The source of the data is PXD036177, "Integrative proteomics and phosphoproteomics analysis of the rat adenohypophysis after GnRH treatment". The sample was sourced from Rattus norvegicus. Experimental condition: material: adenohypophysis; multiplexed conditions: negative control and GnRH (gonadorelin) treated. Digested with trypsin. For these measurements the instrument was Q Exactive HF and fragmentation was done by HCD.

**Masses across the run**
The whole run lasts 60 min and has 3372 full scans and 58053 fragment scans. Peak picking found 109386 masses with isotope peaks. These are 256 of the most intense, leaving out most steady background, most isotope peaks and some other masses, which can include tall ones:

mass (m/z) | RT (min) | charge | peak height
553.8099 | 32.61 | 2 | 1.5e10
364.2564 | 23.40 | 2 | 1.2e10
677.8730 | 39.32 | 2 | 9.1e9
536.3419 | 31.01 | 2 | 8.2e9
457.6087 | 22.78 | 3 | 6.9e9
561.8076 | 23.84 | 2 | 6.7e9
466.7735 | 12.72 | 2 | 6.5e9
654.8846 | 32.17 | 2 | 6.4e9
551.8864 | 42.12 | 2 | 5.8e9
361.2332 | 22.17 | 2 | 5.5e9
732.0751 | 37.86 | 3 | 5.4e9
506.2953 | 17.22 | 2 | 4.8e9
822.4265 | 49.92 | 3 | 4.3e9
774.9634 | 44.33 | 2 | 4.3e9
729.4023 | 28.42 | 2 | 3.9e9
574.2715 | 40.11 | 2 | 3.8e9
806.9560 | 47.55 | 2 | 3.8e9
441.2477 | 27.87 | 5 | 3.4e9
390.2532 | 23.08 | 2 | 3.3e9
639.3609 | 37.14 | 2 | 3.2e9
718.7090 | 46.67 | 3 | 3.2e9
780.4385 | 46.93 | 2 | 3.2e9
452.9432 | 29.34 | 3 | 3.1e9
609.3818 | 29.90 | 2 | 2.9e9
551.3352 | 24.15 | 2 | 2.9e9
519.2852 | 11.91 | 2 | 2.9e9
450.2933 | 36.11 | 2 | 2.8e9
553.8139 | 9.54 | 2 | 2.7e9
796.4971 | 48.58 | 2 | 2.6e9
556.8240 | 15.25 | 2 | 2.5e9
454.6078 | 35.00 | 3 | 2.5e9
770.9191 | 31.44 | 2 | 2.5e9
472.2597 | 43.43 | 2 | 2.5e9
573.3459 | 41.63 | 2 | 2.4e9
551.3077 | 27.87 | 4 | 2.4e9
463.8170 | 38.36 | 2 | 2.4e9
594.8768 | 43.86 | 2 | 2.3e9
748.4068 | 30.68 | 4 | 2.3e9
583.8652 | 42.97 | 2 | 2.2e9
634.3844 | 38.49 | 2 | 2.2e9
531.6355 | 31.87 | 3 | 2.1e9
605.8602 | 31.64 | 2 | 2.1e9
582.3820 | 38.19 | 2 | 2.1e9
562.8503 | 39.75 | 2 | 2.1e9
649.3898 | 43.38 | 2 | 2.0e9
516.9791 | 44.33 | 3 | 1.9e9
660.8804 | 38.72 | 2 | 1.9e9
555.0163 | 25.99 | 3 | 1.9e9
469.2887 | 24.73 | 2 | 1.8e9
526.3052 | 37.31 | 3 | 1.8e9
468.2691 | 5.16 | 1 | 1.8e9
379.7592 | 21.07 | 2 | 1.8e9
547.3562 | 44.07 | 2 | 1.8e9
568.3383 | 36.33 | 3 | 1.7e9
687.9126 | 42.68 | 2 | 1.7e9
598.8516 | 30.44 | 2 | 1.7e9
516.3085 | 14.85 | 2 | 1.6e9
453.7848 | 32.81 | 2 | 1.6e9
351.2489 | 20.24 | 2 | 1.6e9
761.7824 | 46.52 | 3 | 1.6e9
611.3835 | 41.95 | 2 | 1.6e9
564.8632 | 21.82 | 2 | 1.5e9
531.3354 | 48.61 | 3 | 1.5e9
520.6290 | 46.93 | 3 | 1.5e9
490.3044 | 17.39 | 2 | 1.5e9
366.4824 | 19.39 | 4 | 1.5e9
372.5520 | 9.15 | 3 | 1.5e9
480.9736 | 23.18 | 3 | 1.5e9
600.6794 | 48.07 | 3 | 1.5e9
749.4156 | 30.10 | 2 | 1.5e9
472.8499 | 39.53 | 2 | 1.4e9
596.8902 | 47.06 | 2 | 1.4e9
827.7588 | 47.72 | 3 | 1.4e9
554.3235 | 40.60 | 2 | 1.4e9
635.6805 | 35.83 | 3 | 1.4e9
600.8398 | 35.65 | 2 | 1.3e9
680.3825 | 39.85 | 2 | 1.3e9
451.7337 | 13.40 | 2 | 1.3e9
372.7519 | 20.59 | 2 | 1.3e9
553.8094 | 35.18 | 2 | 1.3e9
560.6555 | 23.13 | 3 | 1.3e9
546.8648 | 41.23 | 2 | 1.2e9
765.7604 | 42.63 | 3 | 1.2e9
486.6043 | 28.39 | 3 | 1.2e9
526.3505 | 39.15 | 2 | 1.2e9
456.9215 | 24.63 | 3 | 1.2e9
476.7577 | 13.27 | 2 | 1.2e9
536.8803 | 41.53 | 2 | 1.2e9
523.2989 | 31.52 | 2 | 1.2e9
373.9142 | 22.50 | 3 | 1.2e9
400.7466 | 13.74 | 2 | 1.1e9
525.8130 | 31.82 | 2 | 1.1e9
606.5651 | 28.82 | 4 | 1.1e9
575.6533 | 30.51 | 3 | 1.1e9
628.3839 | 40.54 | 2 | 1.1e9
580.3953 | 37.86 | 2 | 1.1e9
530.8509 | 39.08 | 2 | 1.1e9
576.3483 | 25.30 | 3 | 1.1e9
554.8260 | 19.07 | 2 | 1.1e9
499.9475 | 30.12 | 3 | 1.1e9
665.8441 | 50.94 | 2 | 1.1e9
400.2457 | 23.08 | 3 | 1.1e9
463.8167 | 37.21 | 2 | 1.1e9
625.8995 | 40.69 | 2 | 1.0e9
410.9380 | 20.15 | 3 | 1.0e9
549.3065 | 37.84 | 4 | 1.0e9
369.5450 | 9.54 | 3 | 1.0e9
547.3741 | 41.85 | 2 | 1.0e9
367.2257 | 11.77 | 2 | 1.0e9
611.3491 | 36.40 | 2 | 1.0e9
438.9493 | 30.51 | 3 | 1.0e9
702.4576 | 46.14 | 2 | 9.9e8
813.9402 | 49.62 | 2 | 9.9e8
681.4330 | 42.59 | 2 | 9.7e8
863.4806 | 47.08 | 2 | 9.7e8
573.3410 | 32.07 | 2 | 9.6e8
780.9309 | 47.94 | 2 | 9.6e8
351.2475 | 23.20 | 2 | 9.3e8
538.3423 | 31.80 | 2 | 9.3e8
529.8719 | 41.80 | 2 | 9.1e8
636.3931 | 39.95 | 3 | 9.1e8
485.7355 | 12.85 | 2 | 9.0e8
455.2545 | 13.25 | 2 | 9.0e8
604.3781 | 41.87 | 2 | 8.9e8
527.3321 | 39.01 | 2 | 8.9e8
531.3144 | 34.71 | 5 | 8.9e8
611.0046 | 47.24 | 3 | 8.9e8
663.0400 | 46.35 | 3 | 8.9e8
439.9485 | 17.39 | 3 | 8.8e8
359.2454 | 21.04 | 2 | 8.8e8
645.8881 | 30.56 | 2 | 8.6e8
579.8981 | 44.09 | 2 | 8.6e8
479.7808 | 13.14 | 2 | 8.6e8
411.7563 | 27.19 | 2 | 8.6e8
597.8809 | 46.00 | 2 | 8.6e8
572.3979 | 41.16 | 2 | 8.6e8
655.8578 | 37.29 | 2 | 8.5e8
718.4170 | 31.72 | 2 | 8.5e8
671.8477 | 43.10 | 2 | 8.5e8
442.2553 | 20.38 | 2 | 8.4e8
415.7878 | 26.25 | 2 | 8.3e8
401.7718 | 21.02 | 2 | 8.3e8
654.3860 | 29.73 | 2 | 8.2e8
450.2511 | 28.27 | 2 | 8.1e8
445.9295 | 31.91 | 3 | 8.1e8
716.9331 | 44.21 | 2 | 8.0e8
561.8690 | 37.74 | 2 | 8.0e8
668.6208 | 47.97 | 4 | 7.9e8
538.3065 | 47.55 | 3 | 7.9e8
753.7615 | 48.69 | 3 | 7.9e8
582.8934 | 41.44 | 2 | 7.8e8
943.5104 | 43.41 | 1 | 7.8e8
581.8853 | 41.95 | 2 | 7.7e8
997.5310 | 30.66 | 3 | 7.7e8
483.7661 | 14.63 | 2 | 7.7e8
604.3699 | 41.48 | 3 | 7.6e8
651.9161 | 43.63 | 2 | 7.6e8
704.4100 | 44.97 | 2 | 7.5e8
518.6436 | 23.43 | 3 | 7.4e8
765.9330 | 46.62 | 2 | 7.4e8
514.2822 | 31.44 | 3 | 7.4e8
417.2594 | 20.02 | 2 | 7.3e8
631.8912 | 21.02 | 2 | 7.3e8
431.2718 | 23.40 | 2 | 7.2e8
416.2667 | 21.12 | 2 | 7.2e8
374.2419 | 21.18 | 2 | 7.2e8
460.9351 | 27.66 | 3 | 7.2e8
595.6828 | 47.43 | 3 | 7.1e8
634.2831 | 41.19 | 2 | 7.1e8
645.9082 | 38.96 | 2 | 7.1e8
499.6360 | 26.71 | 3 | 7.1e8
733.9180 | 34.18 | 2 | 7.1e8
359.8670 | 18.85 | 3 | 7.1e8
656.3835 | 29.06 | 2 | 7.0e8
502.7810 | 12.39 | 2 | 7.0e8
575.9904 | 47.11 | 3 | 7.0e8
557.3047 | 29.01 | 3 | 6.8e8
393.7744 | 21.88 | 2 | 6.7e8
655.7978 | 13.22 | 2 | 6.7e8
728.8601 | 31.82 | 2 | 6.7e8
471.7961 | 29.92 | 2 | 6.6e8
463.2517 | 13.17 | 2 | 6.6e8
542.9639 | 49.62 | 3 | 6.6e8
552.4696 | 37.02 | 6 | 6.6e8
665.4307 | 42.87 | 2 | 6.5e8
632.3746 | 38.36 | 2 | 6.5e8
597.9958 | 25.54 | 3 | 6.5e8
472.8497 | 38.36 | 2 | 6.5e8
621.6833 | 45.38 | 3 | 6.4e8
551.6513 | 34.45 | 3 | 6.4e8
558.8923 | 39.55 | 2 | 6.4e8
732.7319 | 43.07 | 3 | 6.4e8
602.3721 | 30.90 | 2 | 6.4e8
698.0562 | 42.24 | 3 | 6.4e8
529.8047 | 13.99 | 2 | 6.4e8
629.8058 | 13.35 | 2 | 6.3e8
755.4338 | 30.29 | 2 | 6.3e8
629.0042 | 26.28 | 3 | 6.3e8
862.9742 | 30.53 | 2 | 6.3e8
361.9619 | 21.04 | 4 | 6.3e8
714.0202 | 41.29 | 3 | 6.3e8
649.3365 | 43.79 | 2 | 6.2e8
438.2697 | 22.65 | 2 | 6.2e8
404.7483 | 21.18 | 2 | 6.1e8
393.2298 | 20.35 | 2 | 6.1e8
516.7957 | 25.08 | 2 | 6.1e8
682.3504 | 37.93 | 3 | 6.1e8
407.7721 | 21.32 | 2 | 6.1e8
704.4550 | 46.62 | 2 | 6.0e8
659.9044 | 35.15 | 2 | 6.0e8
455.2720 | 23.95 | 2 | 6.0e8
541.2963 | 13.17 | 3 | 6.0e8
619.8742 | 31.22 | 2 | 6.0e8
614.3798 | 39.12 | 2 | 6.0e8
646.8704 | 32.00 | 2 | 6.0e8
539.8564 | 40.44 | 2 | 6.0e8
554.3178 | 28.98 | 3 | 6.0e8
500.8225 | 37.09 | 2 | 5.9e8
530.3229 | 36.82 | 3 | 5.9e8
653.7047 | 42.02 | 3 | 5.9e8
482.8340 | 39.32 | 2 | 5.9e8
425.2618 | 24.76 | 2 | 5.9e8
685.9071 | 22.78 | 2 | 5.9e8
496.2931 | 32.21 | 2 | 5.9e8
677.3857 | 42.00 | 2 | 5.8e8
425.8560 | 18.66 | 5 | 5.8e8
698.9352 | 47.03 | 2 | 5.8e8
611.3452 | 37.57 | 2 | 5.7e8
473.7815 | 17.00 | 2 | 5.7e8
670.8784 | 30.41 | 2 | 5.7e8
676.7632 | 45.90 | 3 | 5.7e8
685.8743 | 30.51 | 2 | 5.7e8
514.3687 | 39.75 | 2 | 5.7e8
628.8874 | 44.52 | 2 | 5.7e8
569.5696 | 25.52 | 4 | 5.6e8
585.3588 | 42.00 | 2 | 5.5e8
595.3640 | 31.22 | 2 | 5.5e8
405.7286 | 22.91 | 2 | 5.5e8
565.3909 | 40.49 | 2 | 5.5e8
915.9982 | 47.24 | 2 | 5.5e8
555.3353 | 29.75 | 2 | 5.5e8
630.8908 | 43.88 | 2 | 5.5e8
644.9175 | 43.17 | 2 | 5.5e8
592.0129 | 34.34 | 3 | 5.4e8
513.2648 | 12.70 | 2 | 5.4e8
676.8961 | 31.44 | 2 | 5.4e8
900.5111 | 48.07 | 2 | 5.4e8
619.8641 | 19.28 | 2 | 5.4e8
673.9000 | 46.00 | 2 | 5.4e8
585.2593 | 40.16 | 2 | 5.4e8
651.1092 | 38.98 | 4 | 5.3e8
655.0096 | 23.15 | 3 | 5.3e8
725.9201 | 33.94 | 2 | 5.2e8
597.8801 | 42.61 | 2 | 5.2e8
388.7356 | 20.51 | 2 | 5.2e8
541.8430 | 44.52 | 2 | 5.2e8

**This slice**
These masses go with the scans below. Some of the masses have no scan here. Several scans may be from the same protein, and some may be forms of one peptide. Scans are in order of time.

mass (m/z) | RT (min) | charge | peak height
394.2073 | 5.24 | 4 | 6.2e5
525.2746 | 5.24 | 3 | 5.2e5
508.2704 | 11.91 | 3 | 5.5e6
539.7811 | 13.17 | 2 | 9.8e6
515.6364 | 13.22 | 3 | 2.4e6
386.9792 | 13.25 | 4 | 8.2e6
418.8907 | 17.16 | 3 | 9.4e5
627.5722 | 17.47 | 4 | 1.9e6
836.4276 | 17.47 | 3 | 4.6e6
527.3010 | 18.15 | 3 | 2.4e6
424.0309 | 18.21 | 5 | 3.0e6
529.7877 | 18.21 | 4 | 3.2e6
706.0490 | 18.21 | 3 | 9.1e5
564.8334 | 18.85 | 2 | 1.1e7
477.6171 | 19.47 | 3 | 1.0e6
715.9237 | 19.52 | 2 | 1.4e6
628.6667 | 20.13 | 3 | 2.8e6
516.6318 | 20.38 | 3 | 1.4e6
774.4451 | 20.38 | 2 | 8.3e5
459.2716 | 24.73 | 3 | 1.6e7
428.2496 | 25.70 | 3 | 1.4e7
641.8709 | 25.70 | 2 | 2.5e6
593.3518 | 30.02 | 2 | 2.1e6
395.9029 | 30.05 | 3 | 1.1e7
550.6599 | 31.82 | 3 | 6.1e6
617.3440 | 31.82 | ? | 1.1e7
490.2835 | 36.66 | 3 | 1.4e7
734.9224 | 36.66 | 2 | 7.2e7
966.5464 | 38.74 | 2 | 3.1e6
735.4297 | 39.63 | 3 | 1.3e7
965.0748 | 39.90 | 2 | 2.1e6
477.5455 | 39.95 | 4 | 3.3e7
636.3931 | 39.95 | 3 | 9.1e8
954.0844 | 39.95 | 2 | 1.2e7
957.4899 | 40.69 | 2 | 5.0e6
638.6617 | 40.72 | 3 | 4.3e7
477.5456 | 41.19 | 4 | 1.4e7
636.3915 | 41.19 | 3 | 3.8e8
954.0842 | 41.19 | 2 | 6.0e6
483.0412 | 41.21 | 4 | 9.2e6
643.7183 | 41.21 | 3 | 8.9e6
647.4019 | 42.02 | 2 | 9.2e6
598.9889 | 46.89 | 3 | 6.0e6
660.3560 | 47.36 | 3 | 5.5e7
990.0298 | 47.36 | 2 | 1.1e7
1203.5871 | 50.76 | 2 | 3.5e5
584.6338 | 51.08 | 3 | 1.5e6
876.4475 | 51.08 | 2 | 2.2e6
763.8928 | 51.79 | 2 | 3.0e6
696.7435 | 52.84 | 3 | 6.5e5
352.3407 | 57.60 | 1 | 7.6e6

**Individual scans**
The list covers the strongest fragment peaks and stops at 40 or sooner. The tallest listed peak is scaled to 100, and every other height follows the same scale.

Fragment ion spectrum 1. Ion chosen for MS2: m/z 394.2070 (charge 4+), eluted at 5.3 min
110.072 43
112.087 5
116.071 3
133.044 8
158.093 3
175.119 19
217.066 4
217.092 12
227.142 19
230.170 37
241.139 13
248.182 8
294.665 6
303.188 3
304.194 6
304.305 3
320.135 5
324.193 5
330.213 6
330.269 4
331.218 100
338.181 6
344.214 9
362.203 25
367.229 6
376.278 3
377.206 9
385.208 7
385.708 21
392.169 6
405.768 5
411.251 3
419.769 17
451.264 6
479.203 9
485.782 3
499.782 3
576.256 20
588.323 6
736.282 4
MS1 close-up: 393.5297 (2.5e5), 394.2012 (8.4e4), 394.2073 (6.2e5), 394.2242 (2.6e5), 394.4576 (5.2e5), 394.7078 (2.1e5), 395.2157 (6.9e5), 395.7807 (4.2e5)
Candidate sequences:
1. [+229.1629]-HNLELTMAEMR, 90%
Annotated peaks: imm(H) 110.072, imm(R-NH3) 112.087, y(1)-NH3 158.093, y(1) 175.119, tag ion 230.170, b(2)++ 241.139, b(4)++ 362.203, b(1) 367.229

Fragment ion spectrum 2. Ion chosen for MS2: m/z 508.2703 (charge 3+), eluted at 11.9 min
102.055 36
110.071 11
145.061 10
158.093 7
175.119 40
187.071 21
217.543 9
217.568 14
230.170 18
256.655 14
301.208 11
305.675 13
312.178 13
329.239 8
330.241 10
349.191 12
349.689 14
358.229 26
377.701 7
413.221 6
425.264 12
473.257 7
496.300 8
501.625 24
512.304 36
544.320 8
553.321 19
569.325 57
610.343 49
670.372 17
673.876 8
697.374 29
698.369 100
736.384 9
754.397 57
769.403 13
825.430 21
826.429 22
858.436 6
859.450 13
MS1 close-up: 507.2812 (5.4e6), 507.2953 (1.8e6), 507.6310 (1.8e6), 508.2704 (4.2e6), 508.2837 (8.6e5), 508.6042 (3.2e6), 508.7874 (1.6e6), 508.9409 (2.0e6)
Candidate sequences:
1. [+229.1629]-AGPGGEAGSGGALHR, 99%
Annotated peaks: imm(E) 102.055, imm(H) 110.071, int GS 145.061, y(1)-NH3 158.093, y(1) 175.119, int GE 187.071, tag ion 230.170, b(1) 301.208, y(6)++ 305.675, y(2) 312.178, y(7)++ 349.191, b(2) 358.229, y(8)++ 377.701, y(9)++ 413.221, y(3) 425.264, y(4) 496.300, b(4) 512.304, y(5) 553.321, b(5) 569.325, y(6) 610.343, a(6) 670.372, y(7) 697.374, b(6) 698.369, y(8)-H2O 736.384, y(8) 754.397, b(7) 769.403, y(9) 825.430, b(8) 826.429

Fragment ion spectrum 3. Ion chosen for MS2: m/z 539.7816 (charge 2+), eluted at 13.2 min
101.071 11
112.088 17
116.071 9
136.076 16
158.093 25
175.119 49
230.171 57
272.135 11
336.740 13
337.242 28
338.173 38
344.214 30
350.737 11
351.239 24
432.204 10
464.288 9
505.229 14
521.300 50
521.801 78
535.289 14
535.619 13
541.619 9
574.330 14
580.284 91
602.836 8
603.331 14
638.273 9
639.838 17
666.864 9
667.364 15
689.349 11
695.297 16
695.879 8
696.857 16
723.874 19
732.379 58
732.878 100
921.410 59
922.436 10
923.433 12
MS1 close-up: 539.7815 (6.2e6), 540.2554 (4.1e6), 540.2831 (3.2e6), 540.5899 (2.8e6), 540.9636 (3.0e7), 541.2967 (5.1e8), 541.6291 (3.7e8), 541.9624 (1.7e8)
Candidate sequences:
1. [+229.1629]-C[+57.0215]DLASQR, 90%
Annotated peaks: imm(Q) 101.071, imm(R-NH3) 112.088, y(1)-NH3 158.093, y(1) 175.119, tag ion 230.171, b(2) 505.229, y(5) 574.330, b(4) 689.349

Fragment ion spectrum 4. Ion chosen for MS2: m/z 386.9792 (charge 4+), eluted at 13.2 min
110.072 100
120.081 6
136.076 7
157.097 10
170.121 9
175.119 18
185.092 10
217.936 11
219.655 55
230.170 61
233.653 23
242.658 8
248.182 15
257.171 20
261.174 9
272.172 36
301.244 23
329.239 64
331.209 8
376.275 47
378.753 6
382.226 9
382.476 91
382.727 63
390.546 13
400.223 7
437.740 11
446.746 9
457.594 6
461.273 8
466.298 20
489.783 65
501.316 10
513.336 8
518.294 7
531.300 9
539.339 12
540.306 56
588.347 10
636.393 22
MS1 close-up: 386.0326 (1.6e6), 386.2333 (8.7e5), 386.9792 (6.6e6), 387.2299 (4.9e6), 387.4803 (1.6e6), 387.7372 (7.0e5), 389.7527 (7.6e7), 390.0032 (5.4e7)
Candidate sequences:
1. [+229.1629]-VHTGERPYK[+229.1629], 99%
Annotated peaks: imm(H) 110.072, imm(Y) 136.076, tag ion 230.170, b(2)++ 233.653, a(1) 301.244, b(1) 329.239, y(1) 376.275, precursor-H2O++++ 382.476, precursor-NH3++++ 382.727, b(8)+++ 390.546, b(6)-NH3++ 446.746, y(5)++ 461.273, b(2) 466.298, y(6)++ 489.783, y(7)-H2O++ 531.300, y(2) 539.339, y(7)++ 540.306, y(3) 636.393

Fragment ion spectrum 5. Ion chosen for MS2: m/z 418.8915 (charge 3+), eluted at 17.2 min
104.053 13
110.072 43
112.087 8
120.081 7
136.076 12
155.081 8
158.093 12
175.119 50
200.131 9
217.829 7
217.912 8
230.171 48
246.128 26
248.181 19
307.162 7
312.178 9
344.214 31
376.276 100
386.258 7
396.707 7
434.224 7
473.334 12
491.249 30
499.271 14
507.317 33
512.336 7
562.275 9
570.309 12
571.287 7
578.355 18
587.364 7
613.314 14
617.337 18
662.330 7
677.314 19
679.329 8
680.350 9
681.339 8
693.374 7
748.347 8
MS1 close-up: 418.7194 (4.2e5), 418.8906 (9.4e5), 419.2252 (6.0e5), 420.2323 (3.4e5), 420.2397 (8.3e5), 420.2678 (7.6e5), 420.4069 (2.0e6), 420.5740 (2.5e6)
Candidate sequences:
1. [+229.1629]-NM[+15.9949]ADAMK[+229.1629], 99%
Annotated peaks: imm(M) 104.053, tag ion 230.171, b(1) 344.214, y(1) 376.276, b(2) 491.249, y(2) 507.317, y(3) 578.355, b(4)-CH4SO 613.314, b(4) 677.314, b(5) 748.347

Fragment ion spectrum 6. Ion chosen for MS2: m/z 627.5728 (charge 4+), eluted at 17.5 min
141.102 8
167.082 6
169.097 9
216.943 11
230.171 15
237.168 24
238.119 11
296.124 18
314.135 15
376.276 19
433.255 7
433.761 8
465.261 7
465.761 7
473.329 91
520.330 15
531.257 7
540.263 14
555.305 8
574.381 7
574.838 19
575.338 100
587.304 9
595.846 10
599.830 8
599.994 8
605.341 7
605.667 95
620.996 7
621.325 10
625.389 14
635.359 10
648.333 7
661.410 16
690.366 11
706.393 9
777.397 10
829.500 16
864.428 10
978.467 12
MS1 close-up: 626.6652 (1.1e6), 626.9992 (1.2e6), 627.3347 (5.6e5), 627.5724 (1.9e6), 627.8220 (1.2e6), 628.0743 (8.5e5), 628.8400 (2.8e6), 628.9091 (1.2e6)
Candidate sequences:
1. [+229.1629]-TSQGSSSNTQSAPSEPASTPK[+229.1629], 90%
Annotated peaks: tag ion 230.171, y(2)++ 237.168, int PSE-H2O 296.124, int PSE 314.135, y(1) 376.276, y(2) 473.329, y(3) 574.381, y(4) 661.410, b(5) 690.366, b(6) 777.397, y(6) 829.500, b(7) 864.428, b(8) 978.467

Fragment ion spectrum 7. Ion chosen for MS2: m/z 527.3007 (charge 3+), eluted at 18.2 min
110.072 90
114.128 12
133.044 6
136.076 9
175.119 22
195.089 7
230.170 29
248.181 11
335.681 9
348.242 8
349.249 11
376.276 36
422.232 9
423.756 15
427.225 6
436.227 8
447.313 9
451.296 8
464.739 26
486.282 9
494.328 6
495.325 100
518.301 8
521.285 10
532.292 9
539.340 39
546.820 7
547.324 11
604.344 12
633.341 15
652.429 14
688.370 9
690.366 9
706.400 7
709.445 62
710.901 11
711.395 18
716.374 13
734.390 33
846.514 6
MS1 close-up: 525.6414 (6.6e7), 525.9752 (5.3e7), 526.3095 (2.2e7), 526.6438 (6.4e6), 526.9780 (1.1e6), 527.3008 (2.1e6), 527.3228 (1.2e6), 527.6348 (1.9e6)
Candidate sequences:
1. [+229.1629]-SSQTTHGLYK[+229.1629], 99%
Annotated peaks: imm(H) 110.072, imm(Y) 136.076, int HG 195.089, tag ion 230.170, y(1) 376.276, y(5)++ 423.756, b(6)-H2O++ 427.225, b(6)++ 436.227, b(7)++ 464.739, b(8)++ 521.285, b(3) 532.292, y(2) 539.340, b(4) 633.341, y(3) 652.429, y(4) 709.445, b(5)-H2O 716.374, b(5) 734.390

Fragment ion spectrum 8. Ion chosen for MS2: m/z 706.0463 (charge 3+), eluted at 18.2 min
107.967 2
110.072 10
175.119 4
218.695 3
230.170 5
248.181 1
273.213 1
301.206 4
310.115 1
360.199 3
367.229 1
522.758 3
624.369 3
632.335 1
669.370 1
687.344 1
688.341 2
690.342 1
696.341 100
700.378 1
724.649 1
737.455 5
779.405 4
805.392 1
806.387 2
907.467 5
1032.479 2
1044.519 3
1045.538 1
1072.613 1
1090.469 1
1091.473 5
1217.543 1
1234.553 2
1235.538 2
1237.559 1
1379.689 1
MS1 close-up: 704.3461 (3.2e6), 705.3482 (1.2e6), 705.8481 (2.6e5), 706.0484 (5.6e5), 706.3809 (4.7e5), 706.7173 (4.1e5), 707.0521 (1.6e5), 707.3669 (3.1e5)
Candidate sequences:
1. [+229.1629]-HTGVIPTHHQFITNER, 99%
Annotated peaks: imm(H) 110.072, y(1) 175.119, tag ion 230.170, b(1) 367.229, y(8)++ 522.758, b(4) 624.369, y(5) 632.335, b(10)++ 669.370, y(11)++ 690.342, precursor-NH3+++ 700.378, b(5) 737.455, y(6) 779.405, y(7) 907.467, y(8) 1044.519, b(8) 1072.613, y(11) 1379.689

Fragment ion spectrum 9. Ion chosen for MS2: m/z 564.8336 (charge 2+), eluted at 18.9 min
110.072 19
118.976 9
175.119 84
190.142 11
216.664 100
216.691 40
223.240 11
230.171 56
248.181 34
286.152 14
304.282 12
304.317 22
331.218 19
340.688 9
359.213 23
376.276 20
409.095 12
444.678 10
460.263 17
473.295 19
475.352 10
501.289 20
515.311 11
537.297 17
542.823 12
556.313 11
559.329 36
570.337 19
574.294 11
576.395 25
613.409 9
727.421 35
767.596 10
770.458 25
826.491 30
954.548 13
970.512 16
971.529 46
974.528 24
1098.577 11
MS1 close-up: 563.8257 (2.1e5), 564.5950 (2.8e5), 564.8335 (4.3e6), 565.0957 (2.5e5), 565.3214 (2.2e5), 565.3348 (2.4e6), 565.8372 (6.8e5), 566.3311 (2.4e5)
Candidate sequences:
1. [+229.1629]-ETVPAVQR, 98%
Annotated peaks: y(1) 175.119, tag ion 230.171, y(2)-NH3 286.152, a(1) 331.218, b(1) 359.213, b(2) 460.263, b(3) 559.329, y(5) 570.337, b(5) 727.421, y(7) 770.458, b(6) 826.491, b(7) 954.548

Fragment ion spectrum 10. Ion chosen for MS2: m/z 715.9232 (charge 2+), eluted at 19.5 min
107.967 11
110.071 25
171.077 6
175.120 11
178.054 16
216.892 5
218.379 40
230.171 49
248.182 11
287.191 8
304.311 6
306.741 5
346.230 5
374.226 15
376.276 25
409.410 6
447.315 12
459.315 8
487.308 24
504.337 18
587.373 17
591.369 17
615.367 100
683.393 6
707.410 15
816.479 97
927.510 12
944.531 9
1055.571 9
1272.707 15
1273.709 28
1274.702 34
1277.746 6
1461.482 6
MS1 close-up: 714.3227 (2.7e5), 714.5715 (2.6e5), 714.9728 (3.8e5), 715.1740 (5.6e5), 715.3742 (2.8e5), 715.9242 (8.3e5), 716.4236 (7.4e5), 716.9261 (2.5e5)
Candidate sequences:
1. [+229.1629]-GSLQPQSGAK[+229.1629], 99%
Annotated peaks: tag ion 230.171, b(1) 287.191, a(2) 346.230, b(2) 374.226, y(1) 376.276, y(2) 447.315, a(3) 459.315, b(3) 487.308, y(3) 504.337, a(4) 587.373, y(4) 591.369, b(4) 615.367, precursor-NH3++ 707.410, y(6) 816.479, b(7) 927.510, y(7) 944.531, b(9) 1055.571

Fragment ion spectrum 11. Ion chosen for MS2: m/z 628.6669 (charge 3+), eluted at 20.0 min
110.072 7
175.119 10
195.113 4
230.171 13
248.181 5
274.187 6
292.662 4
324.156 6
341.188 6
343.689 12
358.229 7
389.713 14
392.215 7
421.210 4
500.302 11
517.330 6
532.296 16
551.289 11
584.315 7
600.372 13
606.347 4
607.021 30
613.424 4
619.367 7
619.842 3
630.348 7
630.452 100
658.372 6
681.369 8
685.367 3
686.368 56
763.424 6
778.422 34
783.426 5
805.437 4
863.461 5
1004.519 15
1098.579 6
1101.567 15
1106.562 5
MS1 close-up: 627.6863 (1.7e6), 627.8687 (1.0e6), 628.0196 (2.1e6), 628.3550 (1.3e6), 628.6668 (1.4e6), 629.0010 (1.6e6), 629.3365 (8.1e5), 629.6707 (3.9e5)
Candidate sequences:
1. [+229.1629]-SSAGPGPPPEPPPPSQR, 99%
Annotated peaks: y(1) 175.119, int PP 195.113, tag ion 230.171, y(5)++ 292.662, int PPE 324.156, y(6)++ 341.188, y(7)++ 389.713, int PPPE 421.210, b(4) 532.296, y(10)++ 551.289, y(5) 584.315, a(6) 658.372, y(6) 681.369, b(6) 686.368, y(7) 778.422, b(7) 783.426, y(9) 1004.519, y(10) 1101.567, b(10) 1106.562

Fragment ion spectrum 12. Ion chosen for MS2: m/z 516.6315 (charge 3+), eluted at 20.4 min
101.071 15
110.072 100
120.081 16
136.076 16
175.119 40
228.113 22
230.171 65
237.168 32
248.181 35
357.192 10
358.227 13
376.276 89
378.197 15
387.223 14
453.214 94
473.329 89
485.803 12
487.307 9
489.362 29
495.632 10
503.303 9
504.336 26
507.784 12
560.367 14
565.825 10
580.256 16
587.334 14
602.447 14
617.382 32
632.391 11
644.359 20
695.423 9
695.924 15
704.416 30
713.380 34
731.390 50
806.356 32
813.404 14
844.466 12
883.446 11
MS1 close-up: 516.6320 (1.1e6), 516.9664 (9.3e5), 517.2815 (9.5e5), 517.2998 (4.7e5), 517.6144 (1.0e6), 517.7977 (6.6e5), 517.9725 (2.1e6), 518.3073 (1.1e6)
Candidate sequences:
1. [+229.1629]-TGQAGSLSGSPK[+229.1629], 99%
Annotated peaks: imm(Q) 101.071, tag ion 230.171, y(2)++ 237.168, y(1) 376.276, y(2) 473.329, y(3) 560.367, b(4) 587.334, y(4) 617.382, b(5) 644.359, y(5) 704.416, b(6)-H2O 713.380, b(6) 731.390, b(7) 844.466

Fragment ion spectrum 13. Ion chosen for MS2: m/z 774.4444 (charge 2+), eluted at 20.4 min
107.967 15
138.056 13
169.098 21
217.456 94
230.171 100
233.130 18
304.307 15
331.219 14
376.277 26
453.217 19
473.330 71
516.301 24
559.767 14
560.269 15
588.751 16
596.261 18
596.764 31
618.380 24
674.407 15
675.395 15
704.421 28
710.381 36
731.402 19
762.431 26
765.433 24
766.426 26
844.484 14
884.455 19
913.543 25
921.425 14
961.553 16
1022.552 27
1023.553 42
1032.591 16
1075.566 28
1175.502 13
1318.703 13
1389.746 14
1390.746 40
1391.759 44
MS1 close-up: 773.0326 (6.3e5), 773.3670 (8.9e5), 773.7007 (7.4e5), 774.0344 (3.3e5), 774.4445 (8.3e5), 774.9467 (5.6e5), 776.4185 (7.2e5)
The same neutral mass as scan 12, in a different charge state and at about the same time. Recurring here: that scan's b(6), b(7), y(1), y(2) and y(5).
Candidate sequences:
1. [+229.1629]-TGQAGSLSGSPK[+229.1629], 99%
Annotated peaks: tag ion 230.171, b(1) 331.219, y(1) 376.277, y(2) 473.330, b(3) 516.301, y(5) 704.421, b(6) 731.402, precursor-H2O++ 765.433, b(7) 844.484, y(8) 961.553, y(9) 1032.591, b(10) 1075.566

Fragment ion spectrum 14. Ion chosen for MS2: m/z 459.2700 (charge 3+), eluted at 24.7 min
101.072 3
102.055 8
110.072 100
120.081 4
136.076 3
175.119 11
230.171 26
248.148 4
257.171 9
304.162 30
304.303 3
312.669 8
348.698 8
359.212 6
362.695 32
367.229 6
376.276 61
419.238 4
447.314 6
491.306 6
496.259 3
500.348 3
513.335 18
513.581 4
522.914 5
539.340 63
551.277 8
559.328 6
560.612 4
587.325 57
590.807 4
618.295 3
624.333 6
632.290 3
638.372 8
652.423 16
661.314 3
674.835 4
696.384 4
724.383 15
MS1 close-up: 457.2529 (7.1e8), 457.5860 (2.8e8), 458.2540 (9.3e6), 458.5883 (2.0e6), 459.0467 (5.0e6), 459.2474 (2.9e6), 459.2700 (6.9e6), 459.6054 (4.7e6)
Candidate sequences:
1. [+229.1629]-EVEHLYK[+229.1629], 65%
Annotated peaks: imm(E) 102.055, imm(H) 110.072, imm(Y) 136.076, tag ion 230.171, b(1) 359.212, b(4)++ 362.695, y(1) 376.276, b(5)++ 419.238, y(2) 539.340, a(3) 559.328, b(3) 587.325, y(3) 652.423, a(4) 696.384, b(4) 724.383

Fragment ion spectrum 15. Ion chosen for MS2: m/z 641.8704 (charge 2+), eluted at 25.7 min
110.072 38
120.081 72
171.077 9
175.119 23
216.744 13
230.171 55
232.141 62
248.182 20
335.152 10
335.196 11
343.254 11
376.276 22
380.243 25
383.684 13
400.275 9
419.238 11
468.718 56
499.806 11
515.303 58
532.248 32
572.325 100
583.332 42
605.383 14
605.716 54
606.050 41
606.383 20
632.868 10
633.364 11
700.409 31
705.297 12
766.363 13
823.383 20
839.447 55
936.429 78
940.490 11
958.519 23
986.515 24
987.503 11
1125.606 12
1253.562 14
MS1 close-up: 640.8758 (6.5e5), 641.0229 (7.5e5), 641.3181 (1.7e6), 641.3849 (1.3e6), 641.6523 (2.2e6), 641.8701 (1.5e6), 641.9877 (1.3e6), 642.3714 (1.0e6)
Candidate sequences:
1. [+229.1629]-IIEDHLASR, 95%
Annotated peaks: imm(H) 110.072, y(1) 175.119, tag ion 230.171, b(1) 343.254, b(5)++ 419.238, y(5) 583.332, precursor-H2O++ 632.868, precursor-H2O++ iso1 633.364, b(4) 700.409, y(8) 940.490

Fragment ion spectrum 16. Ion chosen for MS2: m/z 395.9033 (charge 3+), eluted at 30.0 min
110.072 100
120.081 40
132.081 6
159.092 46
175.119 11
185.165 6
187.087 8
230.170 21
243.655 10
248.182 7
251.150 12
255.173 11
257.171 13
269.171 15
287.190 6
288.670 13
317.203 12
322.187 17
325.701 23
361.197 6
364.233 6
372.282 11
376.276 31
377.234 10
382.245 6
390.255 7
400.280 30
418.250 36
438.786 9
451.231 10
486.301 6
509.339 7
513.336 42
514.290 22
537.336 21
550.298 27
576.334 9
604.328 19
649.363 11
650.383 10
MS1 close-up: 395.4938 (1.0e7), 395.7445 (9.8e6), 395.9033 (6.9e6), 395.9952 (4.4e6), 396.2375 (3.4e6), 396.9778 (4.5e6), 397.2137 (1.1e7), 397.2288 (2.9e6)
Candidate sequences:
1. [+229.1629]-GLHVVEFR, 90%
Annotated peaks: imm(H) 110.072, imm(F) 120.081, y(1) 175.119, tag ion 230.170, int LH 251.150, b(3)++ 269.171, b(1) 287.190, y(2) 322.187, a(2) 372.282, b(2) 400.280, y(3) 451.231, a(3) 509.339, b(3) 537.336, y(4) 550.298, y(5) 649.363

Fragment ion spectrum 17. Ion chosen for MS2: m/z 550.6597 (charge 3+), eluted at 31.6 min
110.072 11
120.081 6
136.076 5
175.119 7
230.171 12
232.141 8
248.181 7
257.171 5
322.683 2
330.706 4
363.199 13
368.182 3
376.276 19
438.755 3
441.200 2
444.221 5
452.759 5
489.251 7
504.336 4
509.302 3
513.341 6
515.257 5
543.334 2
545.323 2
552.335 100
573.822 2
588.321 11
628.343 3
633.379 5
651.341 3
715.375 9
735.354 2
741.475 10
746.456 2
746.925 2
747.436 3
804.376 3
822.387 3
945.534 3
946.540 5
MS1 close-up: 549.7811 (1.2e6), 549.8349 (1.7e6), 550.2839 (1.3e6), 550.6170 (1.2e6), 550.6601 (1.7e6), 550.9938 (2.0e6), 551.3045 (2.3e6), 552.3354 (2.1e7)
Candidate sequences:
1. [+229.1629]-REELFIEQK[+229.1629], 99%
Annotated peaks: imm(F) 120.081, tag ion 230.171, b(3)++ 322.683, y(1) 376.276, y(5)-NH3++ 438.755, b(5)++ 452.759, y(2) 504.336, b(6)++ 509.302, b(7)++ 573.822, y(3) 633.379, y(4) 746.456

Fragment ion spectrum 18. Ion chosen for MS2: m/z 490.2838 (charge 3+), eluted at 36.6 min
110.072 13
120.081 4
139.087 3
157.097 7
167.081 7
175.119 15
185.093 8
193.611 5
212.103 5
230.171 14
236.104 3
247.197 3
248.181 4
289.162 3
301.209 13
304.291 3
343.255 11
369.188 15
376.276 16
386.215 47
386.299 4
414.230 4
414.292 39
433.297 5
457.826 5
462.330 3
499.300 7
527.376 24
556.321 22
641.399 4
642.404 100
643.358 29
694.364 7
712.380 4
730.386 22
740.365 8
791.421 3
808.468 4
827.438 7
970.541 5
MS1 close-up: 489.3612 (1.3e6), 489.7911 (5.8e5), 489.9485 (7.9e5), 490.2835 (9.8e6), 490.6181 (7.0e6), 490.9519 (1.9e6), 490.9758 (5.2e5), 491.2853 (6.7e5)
Candidate sequences:
1. [+229.1629]-ALIDPSSGLPNR, 99%
Annotated peaks: int PS-CO 157.097, int PS-H2O 167.081, y(1) 175.119, int PS 185.093, y(3)++ 193.611, int PN 212.103, tag ion 230.171, y(2) 289.162, b(1) 301.209, y(3)-NH3 369.188, y(3) 386.215, a(2) 386.299, b(2) 414.292, y(4) 499.300, b(3) 527.376, y(5) 556.321, b(4) 642.404, y(6) 643.358, y(7)-H2O 712.380, y(7) 730.386, y(8) 827.438, b(8) 970.541

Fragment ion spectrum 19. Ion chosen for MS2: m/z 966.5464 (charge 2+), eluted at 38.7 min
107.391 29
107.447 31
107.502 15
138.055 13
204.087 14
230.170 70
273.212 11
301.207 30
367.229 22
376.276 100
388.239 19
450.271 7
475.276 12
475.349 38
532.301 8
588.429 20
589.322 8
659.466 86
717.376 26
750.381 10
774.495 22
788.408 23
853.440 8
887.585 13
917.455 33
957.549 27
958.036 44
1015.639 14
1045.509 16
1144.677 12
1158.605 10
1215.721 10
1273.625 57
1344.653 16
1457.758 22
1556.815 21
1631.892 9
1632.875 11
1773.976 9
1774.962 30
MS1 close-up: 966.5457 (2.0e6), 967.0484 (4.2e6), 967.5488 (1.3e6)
Candidate sequences:
1. [+229.1629]-ASSGGQAEQLDALVK[+229.1629], 99%
Annotated peaks: tag ion 230.170, a(1) 273.212, b(1) 301.207, y(1) 376.276, b(2) 388.239, b(3) 475.276, y(2) 475.349, b(4) 532.301, y(3) 588.429, b(5) 589.322, y(4) 659.466, b(6) 717.376, y(5) 774.495, b(7) 788.408, y(6) 887.585, b(8) 917.455, precursor-H2O++ 957.549, precursor-NH3++ 958.036, y(7) 1015.639, b(9) 1045.509, y(8) 1144.677, b(10) 1158.605, y(9) 1215.721, b(11) 1273.625, b(12) 1344.653, b(13) 1457.758, b(14) 1556.815, y(14) 1631.892

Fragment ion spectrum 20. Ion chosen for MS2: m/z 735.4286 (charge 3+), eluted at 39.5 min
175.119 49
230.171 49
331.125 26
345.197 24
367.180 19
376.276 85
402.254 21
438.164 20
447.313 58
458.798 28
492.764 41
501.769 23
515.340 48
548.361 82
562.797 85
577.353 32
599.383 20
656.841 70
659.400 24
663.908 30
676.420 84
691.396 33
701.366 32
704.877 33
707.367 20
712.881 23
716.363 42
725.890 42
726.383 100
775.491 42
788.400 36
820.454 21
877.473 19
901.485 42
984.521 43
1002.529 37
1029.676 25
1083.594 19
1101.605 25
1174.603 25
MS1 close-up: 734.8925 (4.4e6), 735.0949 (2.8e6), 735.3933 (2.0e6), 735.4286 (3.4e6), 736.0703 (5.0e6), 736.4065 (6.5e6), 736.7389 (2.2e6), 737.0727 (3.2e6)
Candidate sequences:
1. [+229.1629]-K[+229.1629]SELLPAEWNSNK[+229.1629] as its M+1 isotope, 99%
Annotated peaks: tag ion 230.171, y(1) 376.276, b(3)++ 402.254, b(4)++ 458.798, b(5)++ 515.340, y(3) 577.353, b(7)++ 599.383, b(8)++ 663.908, y(4) 691.396, y(5) 877.473, b(5) 1029.676, y(8) 1174.603

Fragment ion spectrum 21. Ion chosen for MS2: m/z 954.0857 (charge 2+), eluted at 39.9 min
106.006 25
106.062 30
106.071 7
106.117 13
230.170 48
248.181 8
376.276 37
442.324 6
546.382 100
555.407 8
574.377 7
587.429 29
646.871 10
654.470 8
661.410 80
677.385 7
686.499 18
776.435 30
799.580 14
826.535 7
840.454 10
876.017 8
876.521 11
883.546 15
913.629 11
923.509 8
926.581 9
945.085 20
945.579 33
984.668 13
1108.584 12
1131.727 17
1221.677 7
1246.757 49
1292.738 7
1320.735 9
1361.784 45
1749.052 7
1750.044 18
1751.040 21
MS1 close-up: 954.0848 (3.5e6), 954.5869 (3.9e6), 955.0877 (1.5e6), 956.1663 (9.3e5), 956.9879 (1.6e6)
Candidate sequences:
1. [+229.1629]-K[+229.1629]VINAFDDGLK[+229.1629], 99%
Annotated peaks: tag ion 230.170, y(1) 376.276, y(3) 546.382, b(1) 587.429, y(4) 661.410, b(2) 686.499, y(5) 776.435, b(3) 799.580, b(4) 913.629, y(6) 923.509, precursor-H2O++ 945.085, precursor-NH3++ 945.579, b(5) 984.668, y(8) 1108.584, b(6) 1131.727, y(9) 1221.677, b(7) 1246.757, y(10) 1320.735, b(8) 1361.784

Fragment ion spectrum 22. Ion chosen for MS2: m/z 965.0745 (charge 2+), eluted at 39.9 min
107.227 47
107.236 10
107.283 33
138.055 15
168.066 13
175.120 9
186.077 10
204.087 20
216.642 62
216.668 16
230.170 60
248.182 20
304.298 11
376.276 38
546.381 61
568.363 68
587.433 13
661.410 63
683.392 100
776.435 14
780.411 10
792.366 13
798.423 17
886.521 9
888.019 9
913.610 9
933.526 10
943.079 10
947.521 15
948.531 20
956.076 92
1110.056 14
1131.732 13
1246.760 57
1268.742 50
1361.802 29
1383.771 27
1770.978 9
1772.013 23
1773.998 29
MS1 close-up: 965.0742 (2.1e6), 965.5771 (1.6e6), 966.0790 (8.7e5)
Relative to scan 21, this peptide measures about 21.98 Da heavier. Recurring here: scan 21's b(1), b(4), b(6), b(7), y(1) and y(3). Shifted by that mass: scan 21's b(8) to 1383.771, y(4) to 683.392, y(5) to 798.423.
Candidate sequences:
1. [+229.1629]-K[+229.1629]VINAFDDGLK[+229.1629] plus a sodium ion in place of a proton (+21.982 Da), site not determined, 90%
Annotated peaks: tag ion 230.170, y(1) 376.276, y(3) 546.381, b(1) 587.433, y(4) 683.392, y(5)-H2O 780.411, y(5) 798.423, b(4) 913.610, precursor-H2O++ 956.076, b(6) 1131.732, b(7) 1246.760, b(8) 1383.771

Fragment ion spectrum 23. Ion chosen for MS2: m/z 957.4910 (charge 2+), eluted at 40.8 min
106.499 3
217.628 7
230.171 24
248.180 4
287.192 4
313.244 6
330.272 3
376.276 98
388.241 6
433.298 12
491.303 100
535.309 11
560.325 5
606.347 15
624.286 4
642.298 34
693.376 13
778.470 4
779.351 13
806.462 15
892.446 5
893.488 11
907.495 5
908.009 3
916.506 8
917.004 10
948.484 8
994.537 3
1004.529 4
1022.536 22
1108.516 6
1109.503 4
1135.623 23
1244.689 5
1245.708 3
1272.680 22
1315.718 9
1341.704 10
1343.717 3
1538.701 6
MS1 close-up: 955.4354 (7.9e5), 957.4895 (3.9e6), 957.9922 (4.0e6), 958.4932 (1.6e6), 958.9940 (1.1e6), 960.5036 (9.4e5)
Candidate sequences:
1. [+229.1629]-GTFASLSELHC[+47.9847]DK[+229.1629], 90%
Annotated peaks: tag ion 230.171, b(1) 287.192, y(1) 376.276, b(2) 388.241, y(2) 491.303, b(3) 535.309, b(4) 606.347, y(3)-H2O 624.286, y(3) 642.298, b(5) 693.376, a(6) 778.470, y(4) 779.351, b(6) 806.462, y(5) 892.446, b(7) 893.488, precursor-H2O++ 948.484, a(8) 994.537, b(8)-H2O 1004.529, b(8) 1022.536, y(7) 1108.516, b(9) 1135.623, a(10) 1244.689, b(10) 1272.680, b(12) 1538.701

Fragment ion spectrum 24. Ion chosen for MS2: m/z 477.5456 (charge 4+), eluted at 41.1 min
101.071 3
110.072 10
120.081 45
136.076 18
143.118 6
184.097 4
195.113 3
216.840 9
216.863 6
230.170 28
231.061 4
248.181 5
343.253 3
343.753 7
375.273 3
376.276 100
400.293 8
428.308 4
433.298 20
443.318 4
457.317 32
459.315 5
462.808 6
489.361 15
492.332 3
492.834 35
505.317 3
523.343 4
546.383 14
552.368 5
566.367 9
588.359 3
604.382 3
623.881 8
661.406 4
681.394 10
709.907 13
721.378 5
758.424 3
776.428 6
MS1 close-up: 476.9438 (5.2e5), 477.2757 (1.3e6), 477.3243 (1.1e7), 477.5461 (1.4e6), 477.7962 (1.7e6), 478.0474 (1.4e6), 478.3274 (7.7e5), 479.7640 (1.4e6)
Same neutral mass as scan 21, at another charge. Recurring here: scan 21's y(1), y(3), y(4) and y(5).
Candidate sequences:
1. [+229.1629]-K[+229.1629]VINAFDDGLK[+229.1629], 99%
Annotated peaks: imm(F) 120.081, tag ion 230.170, int DD 231.061, b(2)++ 343.753, y(1) 376.276, b(3)++ 400.293, b(4)++ 457.317, y(2) 489.361, b(5)++ 492.834, y(3) 546.383, b(6)++ 566.367, b(7)++ 623.881, y(4) 661.406, b(8)++ 681.394, b(9)++ 709.907, y(5)-H2O 758.424, y(5) 776.428

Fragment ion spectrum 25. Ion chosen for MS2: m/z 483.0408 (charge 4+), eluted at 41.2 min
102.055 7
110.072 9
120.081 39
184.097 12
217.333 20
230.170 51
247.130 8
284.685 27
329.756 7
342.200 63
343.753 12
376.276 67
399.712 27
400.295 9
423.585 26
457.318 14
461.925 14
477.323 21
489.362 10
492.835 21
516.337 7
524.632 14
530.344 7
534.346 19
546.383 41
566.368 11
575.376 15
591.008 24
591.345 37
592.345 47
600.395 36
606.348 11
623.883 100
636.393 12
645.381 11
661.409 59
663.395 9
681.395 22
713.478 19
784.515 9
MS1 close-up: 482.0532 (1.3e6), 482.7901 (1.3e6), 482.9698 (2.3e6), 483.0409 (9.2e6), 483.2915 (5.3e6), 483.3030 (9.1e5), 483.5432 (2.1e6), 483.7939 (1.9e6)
Compared with scan 24, the neutral mass is about 21.98 Da heavier. The peaks in common include scan 24's b(3)++, b(4)++, b(5)++, b(6)++, b(7)++, y(1), y(2) and y(3).
Candidate sequences:
1. [+229.1629]-K[+229.1629]VINAFDDGLK[+229.1629] + a sodium ion in place of a proton (+21.982 Da) (site open), 90%
Annotated peaks: imm(F) 120.081, tag ion 230.170, y(4)++ 342.200, b(2)++ 343.753, y(1) 376.276, y(5)++ 399.712, b(3)++ 400.295, b(4)++ 457.318, y(2) 489.362, b(5)++ 492.835, y(3) 546.383, b(6)++ 566.368, b(7)++ 623.883

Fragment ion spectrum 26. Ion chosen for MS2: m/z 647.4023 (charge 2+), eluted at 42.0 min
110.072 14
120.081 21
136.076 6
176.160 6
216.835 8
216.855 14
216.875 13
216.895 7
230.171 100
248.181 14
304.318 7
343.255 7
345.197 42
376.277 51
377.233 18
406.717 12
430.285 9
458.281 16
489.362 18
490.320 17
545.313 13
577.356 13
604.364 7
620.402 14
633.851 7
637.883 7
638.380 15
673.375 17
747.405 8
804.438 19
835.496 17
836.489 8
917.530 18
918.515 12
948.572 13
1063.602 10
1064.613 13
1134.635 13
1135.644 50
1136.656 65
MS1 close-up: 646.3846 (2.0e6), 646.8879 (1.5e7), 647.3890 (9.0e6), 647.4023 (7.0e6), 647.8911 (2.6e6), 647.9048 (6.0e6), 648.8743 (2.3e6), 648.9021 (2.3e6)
Candidate sequences:
1. [+229.1629]-FLSLNNK[+229.1629], 90%
Annotated peaks: imm(F) 120.081, tag ion 230.171, y(1) 376.277, b(1) 377.233, b(2) 490.320, b(3) 577.356, y(3) 604.364, b(6) 918.515

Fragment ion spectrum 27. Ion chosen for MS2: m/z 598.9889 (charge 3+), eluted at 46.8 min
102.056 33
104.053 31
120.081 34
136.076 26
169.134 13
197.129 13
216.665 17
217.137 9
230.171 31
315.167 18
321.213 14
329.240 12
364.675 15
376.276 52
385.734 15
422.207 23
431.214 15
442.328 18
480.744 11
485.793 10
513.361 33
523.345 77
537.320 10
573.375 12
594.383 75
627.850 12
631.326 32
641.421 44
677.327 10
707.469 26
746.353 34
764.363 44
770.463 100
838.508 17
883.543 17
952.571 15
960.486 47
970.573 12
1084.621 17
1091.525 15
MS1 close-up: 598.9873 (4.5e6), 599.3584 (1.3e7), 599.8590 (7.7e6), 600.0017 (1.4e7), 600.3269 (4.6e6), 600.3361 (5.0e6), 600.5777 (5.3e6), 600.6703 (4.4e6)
Candidate sequences:
1. [+229.1629]-DATNVEESFTILAR, 60%
Annotated peaks: imm(E) 102.056, imm(F) 120.081, tag ion 230.171, y(5) 573.375, b(4) 631.326

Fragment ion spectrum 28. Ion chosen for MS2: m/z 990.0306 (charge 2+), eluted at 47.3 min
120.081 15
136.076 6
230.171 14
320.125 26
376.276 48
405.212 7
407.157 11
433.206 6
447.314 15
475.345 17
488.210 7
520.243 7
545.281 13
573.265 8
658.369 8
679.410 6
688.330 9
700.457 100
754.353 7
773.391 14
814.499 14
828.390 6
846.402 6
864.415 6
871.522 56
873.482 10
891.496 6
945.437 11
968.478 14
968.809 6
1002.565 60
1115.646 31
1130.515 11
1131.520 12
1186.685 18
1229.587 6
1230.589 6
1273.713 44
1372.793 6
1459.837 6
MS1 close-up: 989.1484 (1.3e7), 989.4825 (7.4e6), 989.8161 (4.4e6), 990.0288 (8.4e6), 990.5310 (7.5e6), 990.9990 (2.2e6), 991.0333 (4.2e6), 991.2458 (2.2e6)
Candidate sequences:
1. FGDLSSVSAIMGNPQVK[+229.1629], 99%
Annotated peaks: imm(F) 120.081, tag ion 230.171, b(3) 320.125, y(1) 376.276, a(4) 405.212, b(4) 433.206, y(2) 475.345, b(5) 520.243, b(7)-H2O 688.330, y(4) 700.457, y(5) 814.499, b(9)-H2O 846.402, b(9) 864.415, y(6) 871.522, y(7) 1002.565, y(8) 1115.646, y(9) 1186.685, y(10) 1273.713, y(11) 1372.793

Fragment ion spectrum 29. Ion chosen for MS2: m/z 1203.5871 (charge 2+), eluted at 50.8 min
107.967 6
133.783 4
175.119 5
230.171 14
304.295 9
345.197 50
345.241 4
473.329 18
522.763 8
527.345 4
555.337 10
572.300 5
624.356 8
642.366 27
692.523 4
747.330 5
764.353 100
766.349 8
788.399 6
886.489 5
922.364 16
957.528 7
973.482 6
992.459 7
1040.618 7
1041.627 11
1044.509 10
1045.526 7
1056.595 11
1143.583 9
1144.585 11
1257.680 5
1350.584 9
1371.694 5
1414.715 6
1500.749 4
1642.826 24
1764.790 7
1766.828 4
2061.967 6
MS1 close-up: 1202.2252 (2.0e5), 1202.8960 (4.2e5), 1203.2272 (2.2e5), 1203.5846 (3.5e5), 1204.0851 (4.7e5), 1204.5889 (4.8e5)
Candidate sequences:
1. [+229.1629]-DPLSPFAVGGEDLDPFGC[+57.0215]QR, 90%
Annotated peaks: y(1) 175.119, tag ion 230.171, b(1) 345.197, a(3) 527.345, b(3) 555.337, b(4)-H2O 624.356, b(4) 642.366, y(6)-NH3 747.330, y(6) 764.353, b(6) 886.489, b(7) 957.528, y(8) 992.459, b(8) 1056.595, y(12) 1350.584, b(12) 1414.715, b(14) 1642.826, y(16) 1764.790, y(19) 2061.967

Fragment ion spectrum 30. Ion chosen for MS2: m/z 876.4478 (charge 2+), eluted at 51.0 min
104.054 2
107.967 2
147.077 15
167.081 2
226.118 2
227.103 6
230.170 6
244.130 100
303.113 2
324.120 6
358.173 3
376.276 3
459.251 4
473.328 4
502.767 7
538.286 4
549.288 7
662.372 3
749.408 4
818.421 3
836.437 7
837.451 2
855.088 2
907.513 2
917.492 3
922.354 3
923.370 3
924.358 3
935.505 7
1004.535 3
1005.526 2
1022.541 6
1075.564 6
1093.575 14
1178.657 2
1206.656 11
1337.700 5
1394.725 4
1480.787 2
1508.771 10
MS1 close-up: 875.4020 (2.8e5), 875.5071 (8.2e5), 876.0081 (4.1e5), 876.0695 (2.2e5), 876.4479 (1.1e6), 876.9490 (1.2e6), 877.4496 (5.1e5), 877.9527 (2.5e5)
Candidate sequences:
1. [+229.1629]-FGDLSSVSAIMGNPQ, 99%
Annotated peaks: imm(M) 104.054, y(1) 147.077, y(2)-H2O 226.118, y(2)-NH3 227.103, tag ion 230.170, y(2) 244.130, int MGN 303.113, y(3) 358.173, b(3) 549.288, b(4) 662.372, b(5) 749.408, b(6)-H2O 818.421, b(6) 836.437, a(7) 907.513, b(7)-H2O 917.492, b(7) 935.505, b(8)-H2O 1004.535, b(8) 1022.541, b(9)-H2O 1075.564, b(9) 1093.575, a(10) 1178.657, b(10) 1206.656, b(11) 1337.700, b(12) 1394.725, b(13) 1508.771

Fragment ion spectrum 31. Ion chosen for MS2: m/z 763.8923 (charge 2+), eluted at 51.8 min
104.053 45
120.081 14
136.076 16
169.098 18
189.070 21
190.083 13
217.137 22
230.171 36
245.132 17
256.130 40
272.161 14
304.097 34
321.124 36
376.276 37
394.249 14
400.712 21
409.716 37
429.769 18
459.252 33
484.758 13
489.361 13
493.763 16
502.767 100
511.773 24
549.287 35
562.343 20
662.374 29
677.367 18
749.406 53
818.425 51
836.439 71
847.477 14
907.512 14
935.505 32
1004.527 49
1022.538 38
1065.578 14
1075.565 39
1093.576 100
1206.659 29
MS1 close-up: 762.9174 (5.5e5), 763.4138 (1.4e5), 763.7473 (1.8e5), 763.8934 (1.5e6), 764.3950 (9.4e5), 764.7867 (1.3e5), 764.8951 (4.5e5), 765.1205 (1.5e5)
Against scan 30, this peptide measures about 225.11 Da lighter. Shared peaks include scan 30's b(3), b(4), b(5), b(6), b(7), b(8), b(9) and b(10).
Candidate sequences:
1. [+229.1629]-FGDLSSVSAIMGN, 99%
Annotated peaks: imm(M) 104.053, imm(F) 120.081, int MG 189.070, y(2) 190.083, int IM-CO 217.137, tag ion 230.171, int IM 245.132, int SAI 272.161, y(3)-NH3 304.097, y(3) 321.124, b(3) 549.287, b(4) 662.374, b(5) 749.406, b(6)-H2O 818.425, b(6) 836.439, a(7) 907.512, b(7) 935.505, b(8)-H2O 1004.527, b(8) 1022.538, a(9) 1065.578, b(9)-H2O 1075.565, b(9) 1093.576, b(10) 1206.659

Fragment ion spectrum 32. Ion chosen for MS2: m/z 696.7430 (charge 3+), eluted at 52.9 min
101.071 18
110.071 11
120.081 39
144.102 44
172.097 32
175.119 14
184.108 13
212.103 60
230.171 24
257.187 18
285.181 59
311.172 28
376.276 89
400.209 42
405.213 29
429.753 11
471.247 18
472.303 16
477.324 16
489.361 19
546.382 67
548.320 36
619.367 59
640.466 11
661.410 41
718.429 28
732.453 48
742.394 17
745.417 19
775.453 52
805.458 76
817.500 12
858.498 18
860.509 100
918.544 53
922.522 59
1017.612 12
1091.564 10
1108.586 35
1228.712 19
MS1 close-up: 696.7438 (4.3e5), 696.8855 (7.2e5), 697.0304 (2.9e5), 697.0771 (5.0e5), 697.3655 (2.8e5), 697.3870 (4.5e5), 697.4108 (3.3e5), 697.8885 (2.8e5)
Candidate sequences:
1. [+229.1629]-LEFIQPNVISGIPIYR, 99%
Annotated peaks: imm(Q) 101.071, imm(F) 120.081, y(1) 175.119, tag ion 230.171, int PNV 311.172, b(2) 472.303, y(4) 548.320, b(3) 619.367, y(5) 661.410, y(6) 718.429, b(4) 732.453, y(7) 805.458, b(5) 860.509, y(8) 918.544, y(9) 1017.612, y(11) 1228.712

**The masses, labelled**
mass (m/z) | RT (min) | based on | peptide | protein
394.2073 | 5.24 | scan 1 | [+229.1629]-HNLELTMAEMR | Zmynd8
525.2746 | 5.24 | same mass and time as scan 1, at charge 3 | [+229.1629]-HNLELTMAEMR | Zmynd8
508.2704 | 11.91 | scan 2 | [+229.1629]-AGPGGEAGSGGALHR | Zfp219
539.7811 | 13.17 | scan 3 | [+229.1629]-C[+57.0215]DLASQR | Rab39a
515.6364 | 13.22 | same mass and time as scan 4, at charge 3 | [+229.1629]-VHTGERPYK[+229.1629] | Zfp219
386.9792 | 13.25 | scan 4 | [+229.1629]-VHTGERPYK[+229.1629] | Zfp219
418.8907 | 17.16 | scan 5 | [+229.1629]-NM[+15.9949]ADAMK[+229.1629] | Acly
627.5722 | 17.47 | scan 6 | [+229.1629]-TSQGSSSNTQSAPSEPASTPK[+229.1629] | Zmynd8
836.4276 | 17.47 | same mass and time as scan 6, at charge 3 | [+229.1629]-TSQGSSSNTQSAPSEPASTPK[+229.1629] | Zmynd8
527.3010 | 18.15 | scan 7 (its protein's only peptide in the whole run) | [+229.1629]-SSQTTHGLYK[+229.1629] | Pgbd5 (rests on one peptide)
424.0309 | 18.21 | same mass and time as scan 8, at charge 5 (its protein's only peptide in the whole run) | [+229.1629]-HTGVIPTHHQFITNER | Sorbs1 (rests on one peptide)
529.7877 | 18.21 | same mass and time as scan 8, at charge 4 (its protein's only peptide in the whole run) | [+229.1629]-HTGVIPTHHQFITNER | Sorbs1 (rests on one peptide)
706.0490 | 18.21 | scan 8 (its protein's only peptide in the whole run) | [+229.1629]-HTGVIPTHHQFITNER | Sorbs1 (rests on one peptide)
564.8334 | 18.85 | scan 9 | [+229.1629]-ETVPAVQR | Zmynd8
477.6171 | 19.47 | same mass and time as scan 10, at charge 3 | [+229.1629]-GSLQPQSGAK[+229.1629] | Zfp219
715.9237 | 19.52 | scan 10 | [+229.1629]-GSLQPQSGAK[+229.1629] | Zfp219
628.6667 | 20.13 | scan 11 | [+229.1629]-SSAGPGPPPEPPPPSQR | Zfp219
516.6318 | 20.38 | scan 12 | [+229.1629]-TGQAGSLSGSPK[+229.1629] | Zmynd8
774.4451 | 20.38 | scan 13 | [+229.1629]-TGQAGSLSGSPK[+229.1629] | Zmynd8
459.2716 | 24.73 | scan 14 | [+229.1629]-EVEHLYK[+229.1629] (uncertain) | Hpf1, if the peptide is right
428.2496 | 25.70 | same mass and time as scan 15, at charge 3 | [+229.1629]-IIEDHLASR | Hpf1
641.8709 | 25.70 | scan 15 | [+229.1629]-IIEDHLASR | Hpf1
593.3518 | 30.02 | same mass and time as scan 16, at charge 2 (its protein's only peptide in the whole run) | [+229.1629]-GLHVVEFR | Mrps5 (rests on one peptide)
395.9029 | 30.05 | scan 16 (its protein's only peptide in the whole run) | [+229.1629]-GLHVVEFR | Mrps5 (rests on one peptide)
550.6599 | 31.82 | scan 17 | [+229.1629]-REELFIEQK[+229.1629] | Nol7
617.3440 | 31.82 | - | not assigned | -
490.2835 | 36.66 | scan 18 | [+229.1629]-ALIDPSSGLPNR | Psmf1
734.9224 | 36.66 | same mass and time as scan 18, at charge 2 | [+229.1629]-ALIDPSSGLPNR | Psmf1
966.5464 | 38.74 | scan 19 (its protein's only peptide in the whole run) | [+229.1629]-ASSGGQAEQLDALVK[+229.1629] | Glrx5 (rests on one peptide)
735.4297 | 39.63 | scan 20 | [+229.1629]-K[+229.1629]SELLPAEWNSNK[+229.1629] as its M+1 isotope | Psmf1
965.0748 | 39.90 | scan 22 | [+229.1629]-K[+229.1629]VINAFDDGLK[+229.1629], carrying a sodium ion in place of a proton (+21.982 Da) at an undetermined site | Zero beta-globin (Q63011)
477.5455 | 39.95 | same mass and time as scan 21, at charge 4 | [+229.1629]-K[+229.1629]VINAFDDGLK[+229.1629] | Zero beta-globin (Q63011)
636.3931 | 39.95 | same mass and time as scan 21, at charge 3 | [+229.1629]-K[+229.1629]VINAFDDGLK[+229.1629] | Zero beta-globin (Q63011)
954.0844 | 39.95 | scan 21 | [+229.1629]-K[+229.1629]VINAFDDGLK[+229.1629] | Zero beta-globin (Q63011)
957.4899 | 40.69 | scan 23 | [+229.1629]-GTFASLSELHC[+47.9847]DK[+229.1629] | Zero beta-globin (Q63011)
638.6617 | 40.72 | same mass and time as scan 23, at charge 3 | [+229.1629]-GTFASLSELHC[+47.9847]DK[+229.1629] | Zero beta-globin (Q63011)
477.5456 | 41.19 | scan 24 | [+229.1629]-K[+229.1629]VINAFDDGLK[+229.1629] | Zero beta-globin (Q63011)
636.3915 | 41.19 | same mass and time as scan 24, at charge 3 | [+229.1629]-K[+229.1629]VINAFDDGLK[+229.1629] | Zero beta-globin (Q63011)
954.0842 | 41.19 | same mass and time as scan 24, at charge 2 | [+229.1629]-K[+229.1629]VINAFDDGLK[+229.1629] | Zero beta-globin (Q63011)
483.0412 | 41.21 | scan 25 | [+229.1629]-K[+229.1629]VINAFDDGLK[+229.1629] + a sodium ion in place of a proton (+21.982 Da) (site open) | Zero beta-globin (Q63011)
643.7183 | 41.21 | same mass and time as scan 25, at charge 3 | [+229.1629]-K[+229.1629]VINAFDDGLK[+229.1629] with a sodium ion in place of a proton (+21.982 Da); the site is not settled | Zero beta-globin (Q63011)
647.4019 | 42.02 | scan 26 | [+229.1629]-FLSLNNK[+229.1629] | Nol7
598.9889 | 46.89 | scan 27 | [+229.1629]-DATNVEESFTILAR (uncertain) | Rab39a, if the peptide is right
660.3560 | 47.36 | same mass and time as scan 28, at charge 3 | FGDLSSVSAIMGNPQVK[+229.1629] | Zero beta-globin (Q63011)
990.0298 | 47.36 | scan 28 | FGDLSSVSAIMGNPQVK[+229.1629] | Zero beta-globin (Q63011)
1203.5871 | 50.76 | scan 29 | [+229.1629]-DPLSPFAVGGEDLDPFGC[+57.0215]QR | Psmf1
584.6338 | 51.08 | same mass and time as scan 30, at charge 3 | [+229.1629]-FGDLSSVSAIMGNPQ | Zero beta-globin (Q63011)
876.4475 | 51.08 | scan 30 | [+229.1629]-FGDLSSVSAIMGNPQ | Zero beta-globin (Q63011)
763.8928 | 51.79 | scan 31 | [+229.1629]-FGDLSSVSAIMGN | Zero beta-globin (Q63011)
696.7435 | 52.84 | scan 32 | [+229.1629]-LEFIQPNVISGIPIYR | Bckdha
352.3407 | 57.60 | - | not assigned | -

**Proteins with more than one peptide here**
- Scans 1, 6, 9, 12 and 13: 4 peptides of Zinc finger, MYND-type containing 8 (Zmynd8, A0A8I5XZV4). These scans cover residues 512-523, 845-852, 1024-1034 and 1126-1146 of its 1267 residues.
- Scans 2, 4, 10 and 11: 4 peptides of Zinc finger protein 219 (Zfp219, A6KEF7). These scans cover residues 522-530, 557-583 and 637-651 of its 726 residues.
- Scans 17 and 26: 2 peptides of Nucleolar protein 7 (Nol7, D3ZAQ6). These scans cover residues 145-153 and 255-261 of its 303 residues.
- Scans 18, 20 and 29: 3 peptides of Proteasome inhibitor PI31 subunit (Psmf1, Q5XIU5). These scans cover residues 50-62, 186-205 and 220-231 of its 271 residues.
- Scans 21, 22, 23, 24, 25, 28, 30 and 31: 5 peptides of Zero beta-globin (Q63011). These scans cover residues 45-61, 66-76 and 83-95 of its 146 residues.